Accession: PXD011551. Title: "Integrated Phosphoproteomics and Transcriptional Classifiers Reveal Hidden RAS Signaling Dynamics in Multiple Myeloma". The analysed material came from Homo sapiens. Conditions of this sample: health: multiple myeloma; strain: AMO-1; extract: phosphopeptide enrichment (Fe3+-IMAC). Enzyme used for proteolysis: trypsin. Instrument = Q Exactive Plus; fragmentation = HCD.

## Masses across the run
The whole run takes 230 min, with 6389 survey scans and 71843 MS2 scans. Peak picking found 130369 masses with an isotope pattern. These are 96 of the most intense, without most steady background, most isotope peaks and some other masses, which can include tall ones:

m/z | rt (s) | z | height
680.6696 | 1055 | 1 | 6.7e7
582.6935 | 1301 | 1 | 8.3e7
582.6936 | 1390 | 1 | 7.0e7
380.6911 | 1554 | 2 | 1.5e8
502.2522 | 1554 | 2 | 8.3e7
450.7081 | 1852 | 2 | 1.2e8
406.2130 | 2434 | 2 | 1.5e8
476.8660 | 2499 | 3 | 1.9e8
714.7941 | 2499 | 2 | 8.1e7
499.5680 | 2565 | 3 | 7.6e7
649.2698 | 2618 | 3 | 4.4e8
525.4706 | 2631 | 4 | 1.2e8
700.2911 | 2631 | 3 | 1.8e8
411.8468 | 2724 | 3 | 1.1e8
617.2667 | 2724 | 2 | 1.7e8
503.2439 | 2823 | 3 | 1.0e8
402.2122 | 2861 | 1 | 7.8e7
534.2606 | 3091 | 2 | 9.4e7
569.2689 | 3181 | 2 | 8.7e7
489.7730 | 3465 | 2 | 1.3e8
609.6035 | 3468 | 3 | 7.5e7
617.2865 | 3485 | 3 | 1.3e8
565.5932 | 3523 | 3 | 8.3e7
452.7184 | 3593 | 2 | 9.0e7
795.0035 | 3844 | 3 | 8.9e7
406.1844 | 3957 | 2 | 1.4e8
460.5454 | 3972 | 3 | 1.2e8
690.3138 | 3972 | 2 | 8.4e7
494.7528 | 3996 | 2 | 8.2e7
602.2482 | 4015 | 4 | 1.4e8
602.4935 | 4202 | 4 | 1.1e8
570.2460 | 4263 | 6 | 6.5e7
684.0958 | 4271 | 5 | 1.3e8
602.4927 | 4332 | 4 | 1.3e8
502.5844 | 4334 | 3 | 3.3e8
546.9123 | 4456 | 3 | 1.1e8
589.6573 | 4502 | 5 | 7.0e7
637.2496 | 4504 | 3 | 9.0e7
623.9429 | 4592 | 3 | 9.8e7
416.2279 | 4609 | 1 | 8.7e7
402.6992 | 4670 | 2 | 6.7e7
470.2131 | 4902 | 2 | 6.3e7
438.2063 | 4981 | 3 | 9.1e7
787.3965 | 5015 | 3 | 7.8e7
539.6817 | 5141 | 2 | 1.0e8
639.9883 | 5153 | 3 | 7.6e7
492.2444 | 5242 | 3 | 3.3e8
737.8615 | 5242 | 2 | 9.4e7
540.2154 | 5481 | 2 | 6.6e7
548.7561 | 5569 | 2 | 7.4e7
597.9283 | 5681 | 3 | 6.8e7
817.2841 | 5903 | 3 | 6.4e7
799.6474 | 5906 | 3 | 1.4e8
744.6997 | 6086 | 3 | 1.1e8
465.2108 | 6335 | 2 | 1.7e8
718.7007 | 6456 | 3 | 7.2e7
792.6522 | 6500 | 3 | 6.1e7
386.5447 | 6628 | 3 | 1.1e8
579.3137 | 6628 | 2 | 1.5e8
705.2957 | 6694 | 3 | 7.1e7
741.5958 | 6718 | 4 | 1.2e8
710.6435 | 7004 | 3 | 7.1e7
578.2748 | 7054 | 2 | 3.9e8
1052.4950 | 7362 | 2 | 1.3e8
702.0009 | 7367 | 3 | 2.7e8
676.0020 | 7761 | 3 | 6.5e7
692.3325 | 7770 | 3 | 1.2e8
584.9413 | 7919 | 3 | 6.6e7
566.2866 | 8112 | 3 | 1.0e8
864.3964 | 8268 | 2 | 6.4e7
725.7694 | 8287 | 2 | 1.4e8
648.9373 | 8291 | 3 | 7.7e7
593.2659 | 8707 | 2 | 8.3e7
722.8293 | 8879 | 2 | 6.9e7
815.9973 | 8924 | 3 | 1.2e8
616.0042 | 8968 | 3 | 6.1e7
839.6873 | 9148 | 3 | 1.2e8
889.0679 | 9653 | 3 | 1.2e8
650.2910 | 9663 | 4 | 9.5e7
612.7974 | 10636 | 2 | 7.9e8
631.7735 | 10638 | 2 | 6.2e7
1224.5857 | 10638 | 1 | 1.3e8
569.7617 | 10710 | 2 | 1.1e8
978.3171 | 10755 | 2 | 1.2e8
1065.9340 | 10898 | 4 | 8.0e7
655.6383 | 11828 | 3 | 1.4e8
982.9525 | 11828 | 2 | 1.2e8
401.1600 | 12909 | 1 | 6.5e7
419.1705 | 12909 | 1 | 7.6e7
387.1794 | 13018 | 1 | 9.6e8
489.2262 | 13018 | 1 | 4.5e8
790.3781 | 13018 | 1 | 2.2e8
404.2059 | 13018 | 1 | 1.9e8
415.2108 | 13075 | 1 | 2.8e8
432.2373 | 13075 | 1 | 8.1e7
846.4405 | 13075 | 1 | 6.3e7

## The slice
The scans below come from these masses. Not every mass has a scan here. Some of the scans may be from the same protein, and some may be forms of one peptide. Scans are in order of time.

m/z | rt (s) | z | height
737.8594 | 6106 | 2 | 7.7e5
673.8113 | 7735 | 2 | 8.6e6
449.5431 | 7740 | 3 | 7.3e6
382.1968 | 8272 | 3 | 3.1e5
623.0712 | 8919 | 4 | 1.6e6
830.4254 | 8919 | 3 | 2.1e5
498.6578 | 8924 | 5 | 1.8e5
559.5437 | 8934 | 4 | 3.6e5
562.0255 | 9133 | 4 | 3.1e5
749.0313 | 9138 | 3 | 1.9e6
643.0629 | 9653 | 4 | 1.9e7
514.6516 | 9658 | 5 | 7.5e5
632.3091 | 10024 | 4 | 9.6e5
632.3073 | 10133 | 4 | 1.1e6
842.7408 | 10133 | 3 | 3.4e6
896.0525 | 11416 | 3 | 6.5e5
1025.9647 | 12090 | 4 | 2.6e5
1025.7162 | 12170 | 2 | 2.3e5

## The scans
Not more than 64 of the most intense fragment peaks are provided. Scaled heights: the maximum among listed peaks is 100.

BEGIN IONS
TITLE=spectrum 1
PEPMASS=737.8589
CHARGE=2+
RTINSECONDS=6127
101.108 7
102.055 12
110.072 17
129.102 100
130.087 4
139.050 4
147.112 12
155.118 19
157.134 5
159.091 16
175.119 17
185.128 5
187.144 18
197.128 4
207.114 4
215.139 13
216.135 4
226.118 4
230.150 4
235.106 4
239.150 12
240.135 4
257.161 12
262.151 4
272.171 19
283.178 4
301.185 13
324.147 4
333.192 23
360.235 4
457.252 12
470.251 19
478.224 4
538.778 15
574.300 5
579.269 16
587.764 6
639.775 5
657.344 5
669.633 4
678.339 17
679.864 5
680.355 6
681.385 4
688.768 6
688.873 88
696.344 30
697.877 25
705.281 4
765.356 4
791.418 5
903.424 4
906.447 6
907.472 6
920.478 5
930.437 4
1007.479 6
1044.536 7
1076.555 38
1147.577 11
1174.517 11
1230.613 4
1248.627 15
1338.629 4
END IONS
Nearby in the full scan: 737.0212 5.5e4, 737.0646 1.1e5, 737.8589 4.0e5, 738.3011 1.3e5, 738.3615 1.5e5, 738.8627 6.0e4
Interpreted peaks: 147.112 y(1) | 333.192 y(2) | 470.251 y(3) | 696.344 y(5) | 1174.517 y(9) | 587.764 y(9)++ | 230.150 b(2) | 301.185 b(3) | 129.102 y(1)-H2O | 130.087 y(1)-NH3 | 678.339 y(5)-H2O | 765.356 y(6)-H3PO4 | 1076.555 y(9)-H3PO4 | 538.778 y(9)-H3PO4++ | 1147.577 y(10)-H3PO4 | 574.300 y(10)-H3PO4++ | 1248.627 y(11)-H3PO4 | 283.178 b(3)-H2O | 681.385 b(7)-H3PO4 | 907.472 b(9)-H3PO4 | 1044.536 b(10)-H3PO4 | 1230.613 b(11)-H3PO4 | 101.108 a(1) | 688.873 p-H3PO4++ | 187.144 int TL-CO | 197.128 int TL-H2O | 215.139 int TL | 324.147 int HW | 705.281 int PTLS[Phospho]PE | 102.055 imm E | 110.072 imm H | 159.091 imm W
Ranked matches:
#1 KTAPTLS[Phospho]PEHWK (fairly confident, 95%)
Source protein: Chromosome alignment-maintaining phosphoprotein 1 (CHAMP1, Q96JM3)

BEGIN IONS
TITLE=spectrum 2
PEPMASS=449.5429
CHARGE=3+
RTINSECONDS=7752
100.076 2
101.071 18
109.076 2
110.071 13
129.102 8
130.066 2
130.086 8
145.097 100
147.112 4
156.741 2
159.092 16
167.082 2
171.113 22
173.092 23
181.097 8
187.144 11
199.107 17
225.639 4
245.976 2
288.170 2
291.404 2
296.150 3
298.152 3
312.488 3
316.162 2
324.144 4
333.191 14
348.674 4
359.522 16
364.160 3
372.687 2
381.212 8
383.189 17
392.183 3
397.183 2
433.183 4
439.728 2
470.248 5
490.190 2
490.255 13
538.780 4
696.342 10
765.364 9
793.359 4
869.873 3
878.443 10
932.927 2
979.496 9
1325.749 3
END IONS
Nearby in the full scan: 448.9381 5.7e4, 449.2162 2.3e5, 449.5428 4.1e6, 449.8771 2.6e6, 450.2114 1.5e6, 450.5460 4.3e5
Against scan 1, the neutral mass is about 128.10 Da lighter. The peaks in common include scan 1's y(1), y(2), y(3) and y(5). Moved by the same mass: scan 1's b(3) to 173.092 (b(2) here).
Interpreted peaks: 147.112 y(1) | 333.191 y(2) | 470.248 y(3) | 696.342 y(5) | 348.674 y(5)++ | 392.183 y(9)+++ | 173.092 b(2) | 129.102 y(1)-H2O | 130.086 y(1)-NH3 | 316.162 y(2)-NH3 | 765.364 y(6)-H3PO4 | 383.189 y(6)-H3PO4++ | 878.443 y(7)-H3PO4 | 439.728 y(7)-H3PO4++ | 979.496 y(8)-H3PO4 | 490.255 y(8)-H3PO4++ | 538.780 y(9)-H3PO4++ | 145.097 a(2) | 171.113 int PT-CO | 181.097 int PT-H2O | 199.107 int PT | 296.150 int HW-CO | 324.144 int HW | 364.160 int PEH | 110.071 imm H | 159.092 imm W
Ranked matches:
#1 TAPTLS[Phospho]PEHWK (confident, 99%)
Source protein: Chromosome alignment-maintaining phosphoprotein 1 (CHAMP1, Q96JM3)

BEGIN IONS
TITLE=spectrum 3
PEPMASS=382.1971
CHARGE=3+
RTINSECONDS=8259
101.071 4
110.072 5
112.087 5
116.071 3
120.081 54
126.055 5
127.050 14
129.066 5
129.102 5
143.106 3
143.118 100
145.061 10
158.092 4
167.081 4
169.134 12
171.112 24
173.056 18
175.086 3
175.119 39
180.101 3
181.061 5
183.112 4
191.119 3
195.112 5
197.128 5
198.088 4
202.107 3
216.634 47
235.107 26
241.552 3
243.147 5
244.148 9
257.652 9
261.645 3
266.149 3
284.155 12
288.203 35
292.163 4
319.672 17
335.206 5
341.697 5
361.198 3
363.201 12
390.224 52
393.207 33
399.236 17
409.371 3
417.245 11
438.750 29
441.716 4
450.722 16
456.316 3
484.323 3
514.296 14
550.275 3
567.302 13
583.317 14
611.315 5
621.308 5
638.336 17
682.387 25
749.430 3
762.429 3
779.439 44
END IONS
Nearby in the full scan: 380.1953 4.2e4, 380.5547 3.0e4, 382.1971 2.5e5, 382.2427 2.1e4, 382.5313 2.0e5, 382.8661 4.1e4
Interpreted peaks: 175.119 y(1) | 288.203 y(2) | 417.245 y(3) | 514.296 y(4) | 257.652 y(4)++ | 171.112 b(2) | 158.092 y(1)-NH3 | 399.236 y(3)-H2O | 583.317 y(5)-H3PO4 | 292.163 y(5)-H3PO4++ | 682.387 y(6)-H3PO4 | 341.697 y(6)-H3PO4++ | 779.439 y(7)-H3PO4 | 390.224 y(7)-H3PO4++ | 438.750 y(8)-H3PO4++ | 143.118 a(2) | 169.134 int VP-CO | 195.112 int PP | 197.128 int VP | 112.087 imm R-NH3
Ranked matches:
#1 AVPPVS[Phospho]PELR (confident, 99%)
Source protein: Chromosome alignment-maintaining phosphoprotein 1 (CHAMP1, Q96JM3)

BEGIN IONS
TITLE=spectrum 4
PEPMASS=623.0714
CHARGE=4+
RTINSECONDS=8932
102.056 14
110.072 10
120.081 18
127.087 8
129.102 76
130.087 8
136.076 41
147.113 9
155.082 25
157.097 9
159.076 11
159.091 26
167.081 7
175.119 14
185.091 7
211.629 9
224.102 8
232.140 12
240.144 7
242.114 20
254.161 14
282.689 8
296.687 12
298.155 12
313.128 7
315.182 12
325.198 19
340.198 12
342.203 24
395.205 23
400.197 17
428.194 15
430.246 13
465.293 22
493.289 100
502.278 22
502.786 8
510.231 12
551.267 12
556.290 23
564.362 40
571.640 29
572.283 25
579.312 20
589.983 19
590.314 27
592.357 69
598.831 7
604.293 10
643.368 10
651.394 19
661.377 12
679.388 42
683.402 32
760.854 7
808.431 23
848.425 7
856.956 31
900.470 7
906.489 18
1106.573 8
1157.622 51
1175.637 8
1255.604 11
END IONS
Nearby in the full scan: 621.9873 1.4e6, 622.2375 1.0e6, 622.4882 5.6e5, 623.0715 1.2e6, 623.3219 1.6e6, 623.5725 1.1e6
Interpreted peaks: 147.113 y(1) | 430.246 y(3) | 683.402 y(5) | 342.203 y(5)++ | 551.267 y(9)++ | 1255.604 y(11) | 604.293 y(16)+++ | 254.161 b(2) | 325.198 b(3) | 211.629 b(4)++ | 493.289 b(5) | 592.357 b(6) | 679.388 b(7) | 340.198 b(7)++ | 1106.573 b(11) | 129.102 y(1)-H2O | 130.087 y(1)-NH3 | 315.182 y(2)-H2O | 906.489 y(8)-H3PO4 | 502.278 y(9)-H3PO4++ | 1157.622 y(11)-H3PO4 | 579.312 y(11)-H3PO4++ | 643.368 y(12)-H3PO4++ | 808.431 y(15)-H3PO4++ | 856.956 y(16)-H3PO4++ | 900.470 y(17)-H3PO4++ | 661.377 b(7)-H2O | 465.293 a(5) | 564.362 a(6) | 651.394 a(7) | 127.087 int PG-CO | 155.082 int PG | 157.097 int SP-CO | 167.081 int SP-H2O | 185.091 int SP | 224.102 int SPG-H2O | 242.114 int SPG | 428.194 int PGSW | 556.290 int PGSWK | 159.091 imm W
Ranked matches:
#1 RPAPAVSPGSWKPGPPGS[Phospho]PRPWK (confident, 99%)
Source protein: Chromosome alignment-maintaining phosphoprotein 1 (CHAMP1, Q96JM3)

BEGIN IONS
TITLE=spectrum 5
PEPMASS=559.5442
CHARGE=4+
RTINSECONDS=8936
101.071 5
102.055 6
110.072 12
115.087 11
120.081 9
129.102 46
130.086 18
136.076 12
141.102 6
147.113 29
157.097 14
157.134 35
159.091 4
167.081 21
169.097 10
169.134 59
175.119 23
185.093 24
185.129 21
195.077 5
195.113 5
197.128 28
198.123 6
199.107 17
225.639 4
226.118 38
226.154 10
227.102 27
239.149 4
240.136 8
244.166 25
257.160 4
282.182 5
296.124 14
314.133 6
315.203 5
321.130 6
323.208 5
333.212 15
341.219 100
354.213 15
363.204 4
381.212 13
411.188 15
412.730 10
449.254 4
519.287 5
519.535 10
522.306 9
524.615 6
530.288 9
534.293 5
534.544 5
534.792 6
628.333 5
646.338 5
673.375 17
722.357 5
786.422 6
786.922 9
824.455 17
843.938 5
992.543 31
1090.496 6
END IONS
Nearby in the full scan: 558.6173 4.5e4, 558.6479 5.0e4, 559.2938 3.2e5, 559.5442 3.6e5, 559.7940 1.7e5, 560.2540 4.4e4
Interpreted peaks: 147.113 y(1) | 333.212 y(3) | 1090.496 y(10) | 722.357 y(13)++ | 185.129 b(2) | 282.182 b(3) | 129.102 y(1)-H2O | 130.086 y(1)-NH3 | 315.203 y(3)-H2O | 628.333 y(6)-H3PO4 | 824.455 y(8)-H3PO4 | 412.730 y(8)-H3PO4++ | 992.543 y(10)-H3PO4 | 673.375 y(13)-H3PO4++ | 786.422 y(15)-H3PO4++ | 157.134 a(2) | 534.792 p-H3PO4++++ | 296.124 int SPE-H2O | 314.133 int SPE | 354.213 int PQK | 381.212 int PVPS | 411.188 int PSPE | 522.306 int PQKPA | 101.071 imm Q | 102.055 imm E | 786.922 y(15)-H3PO4++ isotope
Ranked matches:
#1 LAPVPSPEPQKPAPVS[Phospho]PESVK selected as M+1 (leaning, 75%)
Source protein: Chromosome alignment-maintaining phosphoprotein 1 (CHAMP1, Q96JM3), if the peptide is right

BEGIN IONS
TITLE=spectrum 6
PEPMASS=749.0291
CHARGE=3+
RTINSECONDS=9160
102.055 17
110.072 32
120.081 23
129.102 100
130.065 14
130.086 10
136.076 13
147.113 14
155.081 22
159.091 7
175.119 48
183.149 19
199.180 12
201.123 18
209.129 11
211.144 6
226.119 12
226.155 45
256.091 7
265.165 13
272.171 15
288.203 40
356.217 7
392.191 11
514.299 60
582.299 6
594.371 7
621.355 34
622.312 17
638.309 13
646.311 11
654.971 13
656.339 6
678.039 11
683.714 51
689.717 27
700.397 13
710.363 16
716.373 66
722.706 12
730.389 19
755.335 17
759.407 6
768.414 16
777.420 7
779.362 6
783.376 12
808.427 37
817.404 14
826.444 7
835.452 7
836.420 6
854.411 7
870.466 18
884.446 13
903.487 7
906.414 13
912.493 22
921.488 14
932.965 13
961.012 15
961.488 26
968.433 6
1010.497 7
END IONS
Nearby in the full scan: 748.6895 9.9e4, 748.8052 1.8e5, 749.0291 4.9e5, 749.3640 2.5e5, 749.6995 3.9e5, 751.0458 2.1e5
Interpreted peaks: 175.119 y(1) | 288.203 y(2) | 209.129 y(3)++ | 514.299 y(4) | 906.414 y(8) | 654.971 y(17)+++ | 226.155 b(2) | 903.487 b(9) | 808.427 y(8)-H3PO4 | 779.362 y(14)-H3PO4++ | 884.446 y(16)-H3PO4++ | 932.965 y(17)-H3PO4++ | 961.488 y(18)-H3PO4++ | 265.165 b(3)-H2O | 621.355 b(12)-H3PO4++ | 710.363 b(13)-NH3++ | 817.404 b(16)-H3PO4++ | 716.373 p-H3PO4+++ | 226.119 int PAG | 102.055 imm E
Ranked matches:
#1 KPGPPLSPEIRS[Phospho]PAGS[Phospho]PELR (fairly confident, 95%)
Source protein: Chromosome alignment-maintaining phosphoprotein 1 (CHAMP1, Q96JM3)

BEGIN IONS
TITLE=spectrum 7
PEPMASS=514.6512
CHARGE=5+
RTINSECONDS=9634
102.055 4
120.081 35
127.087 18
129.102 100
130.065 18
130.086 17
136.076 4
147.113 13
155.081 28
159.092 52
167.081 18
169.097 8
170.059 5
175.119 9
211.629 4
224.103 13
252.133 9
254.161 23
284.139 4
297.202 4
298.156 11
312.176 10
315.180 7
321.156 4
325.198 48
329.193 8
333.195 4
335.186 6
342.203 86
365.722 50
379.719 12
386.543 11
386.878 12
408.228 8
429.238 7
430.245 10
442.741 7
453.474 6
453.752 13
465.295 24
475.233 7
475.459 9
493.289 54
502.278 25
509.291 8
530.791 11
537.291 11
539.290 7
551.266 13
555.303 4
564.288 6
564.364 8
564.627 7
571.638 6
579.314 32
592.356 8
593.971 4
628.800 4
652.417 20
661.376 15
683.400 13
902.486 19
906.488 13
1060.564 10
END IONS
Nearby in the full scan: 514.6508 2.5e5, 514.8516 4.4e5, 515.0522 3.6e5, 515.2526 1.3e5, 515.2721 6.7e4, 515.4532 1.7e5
Against scan 4, this peptide measures about 79.96 Da heavier. The peaks in common include that scan's b(4)++, b(5), b(6), y(1), y(3), y(5), y(5)++ and y(9)++.
Interpreted peaks: 147.113 y(1) | 333.195 y(2) | 430.245 y(3) | 683.400 y(5) | 342.203 y(5)++ | 284.139 y(6)+++ | 551.266 y(9)++ | 254.161 b(2) | 325.198 b(3) | 211.629 b(4)++ | 493.289 b(5) | 592.356 b(6) | 129.102 y(1)-H2O | 130.086 y(1)-NH3 | 315.180 y(2)-H2O | 906.488 y(8)-H3PO4 | 453.752 y(8)-H3PO4++ | 502.278 y(9)-H3PO4++ | 1060.564 y(10)-H3PO4 | 530.791 y(10)-H3PO4++ | 579.314 y(11)-H3PO4++ | 661.376 b(7)-H3PO4 | 379.719 b(8)-H3PO4++ | 408.228 b(9)-H3PO4++ | 902.486 b(10)-H3PO4 | 297.202 a(3) | 465.295 a(5) | 564.364 a(6) | 127.087 int PG-CO | 155.081 int PG | 169.097 int PA | 252.133 int PGP | 537.291 int PRPW | 159.092 imm W
Ranked matches:
#1 RPAPAVS[Phospho]PGSWKPGPPGS[Phospho]PRPWK (confident, 99%)
Source protein: Chromosome alignment-maintaining phosphoprotein 1 (CHAMP1, Q96JM3)

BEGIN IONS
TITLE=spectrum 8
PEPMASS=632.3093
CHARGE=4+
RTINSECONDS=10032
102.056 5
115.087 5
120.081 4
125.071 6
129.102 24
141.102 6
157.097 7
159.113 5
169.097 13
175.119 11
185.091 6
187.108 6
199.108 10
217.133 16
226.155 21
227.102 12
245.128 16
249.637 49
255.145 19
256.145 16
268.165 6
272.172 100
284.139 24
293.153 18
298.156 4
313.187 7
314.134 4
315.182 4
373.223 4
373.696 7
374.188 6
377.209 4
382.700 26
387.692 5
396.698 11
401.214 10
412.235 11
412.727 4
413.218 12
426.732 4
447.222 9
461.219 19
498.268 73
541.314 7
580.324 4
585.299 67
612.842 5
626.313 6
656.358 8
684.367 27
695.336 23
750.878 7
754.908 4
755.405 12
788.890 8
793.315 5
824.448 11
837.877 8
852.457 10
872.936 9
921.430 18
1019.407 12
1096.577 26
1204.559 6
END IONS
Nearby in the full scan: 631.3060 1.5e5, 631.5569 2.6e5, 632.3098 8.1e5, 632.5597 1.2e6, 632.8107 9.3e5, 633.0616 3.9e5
Interpreted peaks: 175.119 y(1) | 272.172 y(2) | 401.214 y(3) | 498.268 y(4) | 249.637 y(4)++ | 585.299 y(5) | 293.153 y(5)++ | 684.367 y(6) | 755.405 y(7) | 852.457 y(8) | 426.732 y(8)++ | 1096.577 y(10) | 612.842 y(11)++ | 226.155 b(2) | 313.187 b(3) | 157.097 b(3)++ | 626.313 b(6) | 793.315 b(7) | 1019.407 b(9) | 837.877 b(14)++ | 255.145 y(2)-NH3 | 695.336 b(7)-H3PO4 | 396.698 b(8)-H3PO4++ | 921.430 b(9)-H3PO4 | 461.219 b(9)-H3PO4++ | 1204.559 b(11)-H3PO4 | 788.890 b(14)-H3PO4++ | 872.936 b(16)-H3PO4++ | 141.102 int PA-CO | 159.113 int VS-CO | 169.097 int PA | 185.091 int PS | 187.108 int VS | 199.108 int PE-CO | 217.133 int PF-CO | 227.102 int PE | 245.128 int PF | 256.145 int PW-CO | 268.165 int PAV | 284.139 int PW | 314.134 int PSE | 315.182 int WK | 373.223 int KPF | 412.235 int PWK | 413.218 int PFPA | 656.358 int PWKPF | 102.056 imm E | 120.081 imm F
Ranked matches:
#1 KPSPSES[Phospho]PEPWKPFPAVSPEPR (fairly confident, 95%)
Source protein: Chromosome alignment-maintaining phosphoprotein 1 (CHAMP1, Q96JM3)

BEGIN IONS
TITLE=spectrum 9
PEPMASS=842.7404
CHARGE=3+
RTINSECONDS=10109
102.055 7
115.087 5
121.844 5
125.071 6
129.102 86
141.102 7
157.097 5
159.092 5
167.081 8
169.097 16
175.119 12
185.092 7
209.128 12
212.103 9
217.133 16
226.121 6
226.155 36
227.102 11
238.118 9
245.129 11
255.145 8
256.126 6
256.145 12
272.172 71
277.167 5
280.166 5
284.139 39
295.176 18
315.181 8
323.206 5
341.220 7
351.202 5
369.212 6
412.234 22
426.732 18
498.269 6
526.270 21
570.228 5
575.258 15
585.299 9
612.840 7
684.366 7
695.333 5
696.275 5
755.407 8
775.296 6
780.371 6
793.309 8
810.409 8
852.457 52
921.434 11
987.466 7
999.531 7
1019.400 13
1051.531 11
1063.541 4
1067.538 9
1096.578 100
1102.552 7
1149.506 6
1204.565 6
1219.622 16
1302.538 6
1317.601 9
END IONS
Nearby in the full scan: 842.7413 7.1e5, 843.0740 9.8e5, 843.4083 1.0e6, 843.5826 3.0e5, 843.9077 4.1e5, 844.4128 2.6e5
Same neutral mass as scan 8, at another charge. A modification may sit on another residue here, which would move the fragments between the two sites. Shared peaks include that scan's y(4), y(5), y(6), y(7), y(8), y(8)++, y(10) and y(11)++.
Interpreted peaks: 175.119 y(1) | 272.172 y(2) | 498.269 y(4) | 585.299 y(5) | 684.366 y(6) | 755.407 y(7) | 852.457 y(8) | 426.732 y(8)++ | 999.531 y(9) | 1096.578 y(10) | 612.840 y(11)++ | 1067.538 y(19)++ | 226.155 b(2) | 793.309 b(7) | 1019.400 b(9) | 1302.538 b(11) | 255.145 y(2)-NH3 | 810.409 y(14)-NH3++ | 209.128 b(2)-NH3 | 295.176 b(3)-H3PO4 | 695.333 b(7)-H3PO4 | 775.296 b(7)-H2O | 921.434 b(9)-H3PO4 | 1204.565 b(11)-H3PO4 | 141.102 int PA-CO | 157.097 int PS-CO | 167.081 int PS-H2O | 169.097 int PA | 185.092 int PS | 217.133 int PF-CO | 227.102 int PE | 245.129 int PF | 256.145 int PW-CO | 284.139 int PW | 315.181 int WK | 412.234 int PWK | 102.055 imm E | 159.092 imm W
Ranked matches:
#1 KPS[Phospho]PSESPEPWKPFPAVSPEPR (fairly confident, 90%)
Source protein: Chromosome alignment-maintaining phosphoprotein 1 (CHAMP1, Q96JM3)

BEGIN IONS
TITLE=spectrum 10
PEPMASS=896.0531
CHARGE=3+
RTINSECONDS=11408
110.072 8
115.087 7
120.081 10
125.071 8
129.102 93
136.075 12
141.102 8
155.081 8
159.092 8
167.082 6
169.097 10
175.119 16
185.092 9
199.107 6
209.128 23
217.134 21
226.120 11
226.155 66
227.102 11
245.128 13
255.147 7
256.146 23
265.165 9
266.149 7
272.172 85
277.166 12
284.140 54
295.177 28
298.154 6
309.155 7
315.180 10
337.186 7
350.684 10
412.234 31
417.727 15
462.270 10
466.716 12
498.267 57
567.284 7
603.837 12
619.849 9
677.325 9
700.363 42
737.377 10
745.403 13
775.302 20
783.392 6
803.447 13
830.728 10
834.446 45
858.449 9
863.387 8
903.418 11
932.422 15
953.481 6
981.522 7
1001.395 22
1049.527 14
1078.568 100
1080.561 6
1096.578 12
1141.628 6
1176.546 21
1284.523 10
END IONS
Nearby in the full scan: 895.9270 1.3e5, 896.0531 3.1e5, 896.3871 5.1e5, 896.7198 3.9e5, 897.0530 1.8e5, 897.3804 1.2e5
Relative to scan 8, the neutral mass is about 159.93 Da heavier. Recurring here: scan 8's b(2), y(1), y(2) and y(4).
Interpreted peaks: 175.119 y(1) | 272.172 y(2) | 498.267 y(4) | 932.422 y(8) | 466.716 y(8)++ | 1176.546 y(10) | 226.155 b(2) | 255.147 y(2)-NH3 | 567.284 y(5)-H3PO4 | 834.446 y(8)-H3PO4 | 417.727 y(8)-H3PO4++ | 981.522 y(9)-H3PO4 | 1078.568 y(10)-H3PO4 | 603.837 y(11)-H3PO4++ | 745.403 y(13)-H3PO4++ | 858.449 y(15)-H3PO4++ | 209.128 b(2)-NH3 | 295.177 b(3)-H3PO4 | 775.302 b(7)-H3PO4 | 1001.395 b(9)-H3PO4 | 1284.523 b(11)-H3PO4 | 863.387 p-H3PO4+++ | 141.102 int PA-CO | 167.082 int PS-H2O | 169.097 int PA | 185.092 int PS | 199.107 int PE-CO | 217.134 int PF-CO | 227.102 int PE | 245.128 int PF | 256.146 int PW-CO | 284.140 int PW | 315.180 int WK | 412.234 int PWK | 120.081 imm F | 159.092 imm W
Ranked matches:
#1 KPS[Phospho]PSES[Phospho]PEPWKPFPAVS[Phospho]PEPR (leaning, 80%)
#2 KPS[Phospho]PS[Phospho]ESPEPWKPFPAVS[Phospho]PEPR (doubtful, 15%)
Too few site-determining ions to place the modification firmly.
Source protein: Chromosome alignment-maintaining phosphoprotein 1 (CHAMP1, Q96JM3)

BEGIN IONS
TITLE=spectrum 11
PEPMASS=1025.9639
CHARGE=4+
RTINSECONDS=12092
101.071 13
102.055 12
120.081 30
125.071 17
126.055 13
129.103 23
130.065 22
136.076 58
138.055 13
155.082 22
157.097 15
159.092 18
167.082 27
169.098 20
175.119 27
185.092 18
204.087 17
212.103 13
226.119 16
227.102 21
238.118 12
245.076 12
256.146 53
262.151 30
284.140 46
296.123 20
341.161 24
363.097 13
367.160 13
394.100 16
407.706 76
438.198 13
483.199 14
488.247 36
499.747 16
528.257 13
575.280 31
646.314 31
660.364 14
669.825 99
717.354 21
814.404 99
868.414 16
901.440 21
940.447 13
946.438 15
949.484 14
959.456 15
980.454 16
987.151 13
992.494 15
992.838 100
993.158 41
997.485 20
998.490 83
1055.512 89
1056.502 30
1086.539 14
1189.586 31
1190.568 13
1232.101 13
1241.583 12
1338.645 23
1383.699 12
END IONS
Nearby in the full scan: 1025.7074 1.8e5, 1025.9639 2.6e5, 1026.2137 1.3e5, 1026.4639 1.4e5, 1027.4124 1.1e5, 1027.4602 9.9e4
Interpreted peaks: 175.119 y(1) | 262.151 y(2) | 488.247 y(4) | 575.280 y(5) | 646.314 y(6) | 717.354 y(7) | 814.404 y(8) | 407.706 y(8)++ | 901.440 y(9) | 998.490 y(10) | 499.747 y(10)++ | 1055.512 y(11) | 528.257 y(11)++ | 1241.583 y(12) | 1338.645 y(13) | 669.825 y(13)++ | 940.447 b(8) | 1086.539 y(22)-H3PO4++ | 483.199 b(4)-NH3 | 980.454 b(9)-NH3 | 101.071 a(1) | 155.082 int GP | 157.097 int PS-CO | 167.082 int PS-H2O | 169.098 int PA | 185.092 int PS | 227.102 int PE | 256.146 int PW-CO | 284.140 int PW | 341.161 int PWG | 394.100 int S[Phospho]PE | 102.055 imm E | 120.081 imm F | 159.092 imm W
Ranked matches:
#1 QSHFPETLGPPSASS[Phospho]PES[Phospho]PVLAASPEPWGPSPAASPESR selected as M+2 (doubtful, 30%)
#2 QSHFPETLGPPSASS[Phospho]PESPVLAAS[Phospho]PEPWGPSPAASPESR selected as M+2 (doubtful, 25%)
#3 QSHFPETLGPPSAS[Phospho]SPES[Phospho]PVLAASPEPWGPSPAASPESR selected as M+2 (doubtful, 5%)
#4 QSHFPETLGPPS[Phospho]ASSPES[Phospho]PVLAASPEPWGPSPAASPESR selected as M+2 (doubtful, 5%)
Too few site-determining ions to place the modification firmly.
Source protein: Chromosome alignment-maintaining phosphoprotein 1 (CHAMP1, Q96JM3), if the peptide is right

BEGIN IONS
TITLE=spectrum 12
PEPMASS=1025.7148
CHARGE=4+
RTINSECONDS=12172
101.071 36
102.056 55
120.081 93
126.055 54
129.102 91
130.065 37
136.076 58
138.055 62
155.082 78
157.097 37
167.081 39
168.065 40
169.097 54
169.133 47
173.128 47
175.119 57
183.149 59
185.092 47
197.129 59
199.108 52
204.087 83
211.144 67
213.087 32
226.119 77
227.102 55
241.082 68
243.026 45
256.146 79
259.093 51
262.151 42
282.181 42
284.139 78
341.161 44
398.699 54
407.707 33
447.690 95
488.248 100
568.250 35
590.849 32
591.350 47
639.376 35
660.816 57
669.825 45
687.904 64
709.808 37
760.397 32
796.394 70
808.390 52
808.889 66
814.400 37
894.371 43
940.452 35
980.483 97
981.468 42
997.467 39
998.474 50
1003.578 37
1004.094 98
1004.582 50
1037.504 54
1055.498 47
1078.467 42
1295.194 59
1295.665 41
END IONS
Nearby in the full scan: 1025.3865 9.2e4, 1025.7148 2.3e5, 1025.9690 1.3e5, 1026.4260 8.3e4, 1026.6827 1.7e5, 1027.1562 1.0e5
Interpreted peaks: 175.119 y(1) | 262.151 y(2) | 488.248 y(4) | 894.371 y(8) | 447.690 y(8)++ | 1078.467 y(10) | 709.808 y(13)++ | 940.452 b(8) | 997.467 b(9) | 796.394 y(8)-H3PO4 | 398.699 y(8)-H3PO4++ | 980.483 y(10)-H3PO4 | 1037.504 y(11)-H3PO4 | 660.816 y(13)-H3PO4++ | 101.071 a(1) | 341.161 int PWG | 102.056 imm E | 120.081 imm F | 998.474 b(9) isotope
Ranked matches:
#1 QSHFPETLGPPSASS[Phospho]PESPVLAASPEPWGPSPAAS[Phospho]PESR selected as M+1 (doubtful, 20%)
#2 QSHFPETLGPPSASSPES[Phospho]PVLAASPEPWGPSPAAS[Phospho]PESR selected as M+1 (doubtful, 15%)
#3 QSHFPETLGPPSASSPESPVLAAS[Phospho]PEPWGPSPAAS[Phospho]PESR selected as M+1 (doubtful, 15%)
Too few site-determining ions to place the modification firmly.
Source protein: Chromosome alignment-maintaining phosphoprotein 1 (CHAMP1, Q96JM3), if the peptide is right

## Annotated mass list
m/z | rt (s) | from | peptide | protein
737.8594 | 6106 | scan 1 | KTAPTLS[Phospho]PEHWK | CHAMP1
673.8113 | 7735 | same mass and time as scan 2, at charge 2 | TAPTLS[Phospho]PEHWK | CHAMP1
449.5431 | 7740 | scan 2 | TAPTLS[Phospho]PEHWK | CHAMP1
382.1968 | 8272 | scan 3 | AVPPVS[Phospho]PELR | CHAMP1
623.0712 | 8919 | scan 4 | RPAPAVSPGSWKPGPPGS[Phospho]PRPWK | CHAMP1
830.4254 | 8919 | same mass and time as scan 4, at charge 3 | RPAPAVSPGSWKPGPPGS[Phospho]PRPWK | CHAMP1
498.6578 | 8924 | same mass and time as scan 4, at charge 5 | RPAPAVSPGSWKPGPPGS[Phospho]PRPWK | CHAMP1
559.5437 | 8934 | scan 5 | LAPVPSPEPQKPAPVS[Phospho]PESVK selected as M+1 (uncertain) | CHAMP1, if the peptide is right
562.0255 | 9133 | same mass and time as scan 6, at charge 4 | KPGPPLSPEIRS[Phospho]PAGS[Phospho]PELR | CHAMP1
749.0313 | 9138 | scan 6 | KPGPPLSPEIRS[Phospho]PAGS[Phospho]PELR | CHAMP1
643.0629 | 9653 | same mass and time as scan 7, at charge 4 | RPAPAVS[Phospho]PGSWKPGPPGS[Phospho]PRPWK | CHAMP1
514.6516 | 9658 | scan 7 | RPAPAVS[Phospho]PGSWKPGPPGS[Phospho]PRPWK | CHAMP1
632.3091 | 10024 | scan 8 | KPSPSES[Phospho]PEPWKPFPAVSPEPR | CHAMP1
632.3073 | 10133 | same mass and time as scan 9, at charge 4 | KPS[Phospho]PSESPEPWKPFPAVSPEPR | CHAMP1
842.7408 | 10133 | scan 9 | KPS[Phospho]PSESPEPWKPFPAVSPEPR | CHAMP1
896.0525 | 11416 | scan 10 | KPS[Phospho]PSES[Phospho]PEPWKPFPAVS[Phospho]PEPR (site uncertain) | CHAMP1
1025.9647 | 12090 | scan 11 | QSHFPETLGPPSASS[Phospho]PES[Phospho]PVLAASPEPWGPSPAASPESR selected as M+2 (only a guess) | CHAMP1, if the peptide is right
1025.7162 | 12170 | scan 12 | QSHFPETLGPPSASS[Phospho]PESPVLAASPEPWGPSPAAS[Phospho]PESR selected as M+1 (only a guess) | CHAMP1, if the peptide is right

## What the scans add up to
- Scans 1, 2, 3, 4, 6, 7, 8, 9 and 10: 6 peptides of Chromosome alignment-maintaining phosphoprotein 1 (CHAMP1, Q96JM3). These scans cover residues 280-324 and 399-440 of its 812 residues. Scans 5, 11 and 12 may belong here too.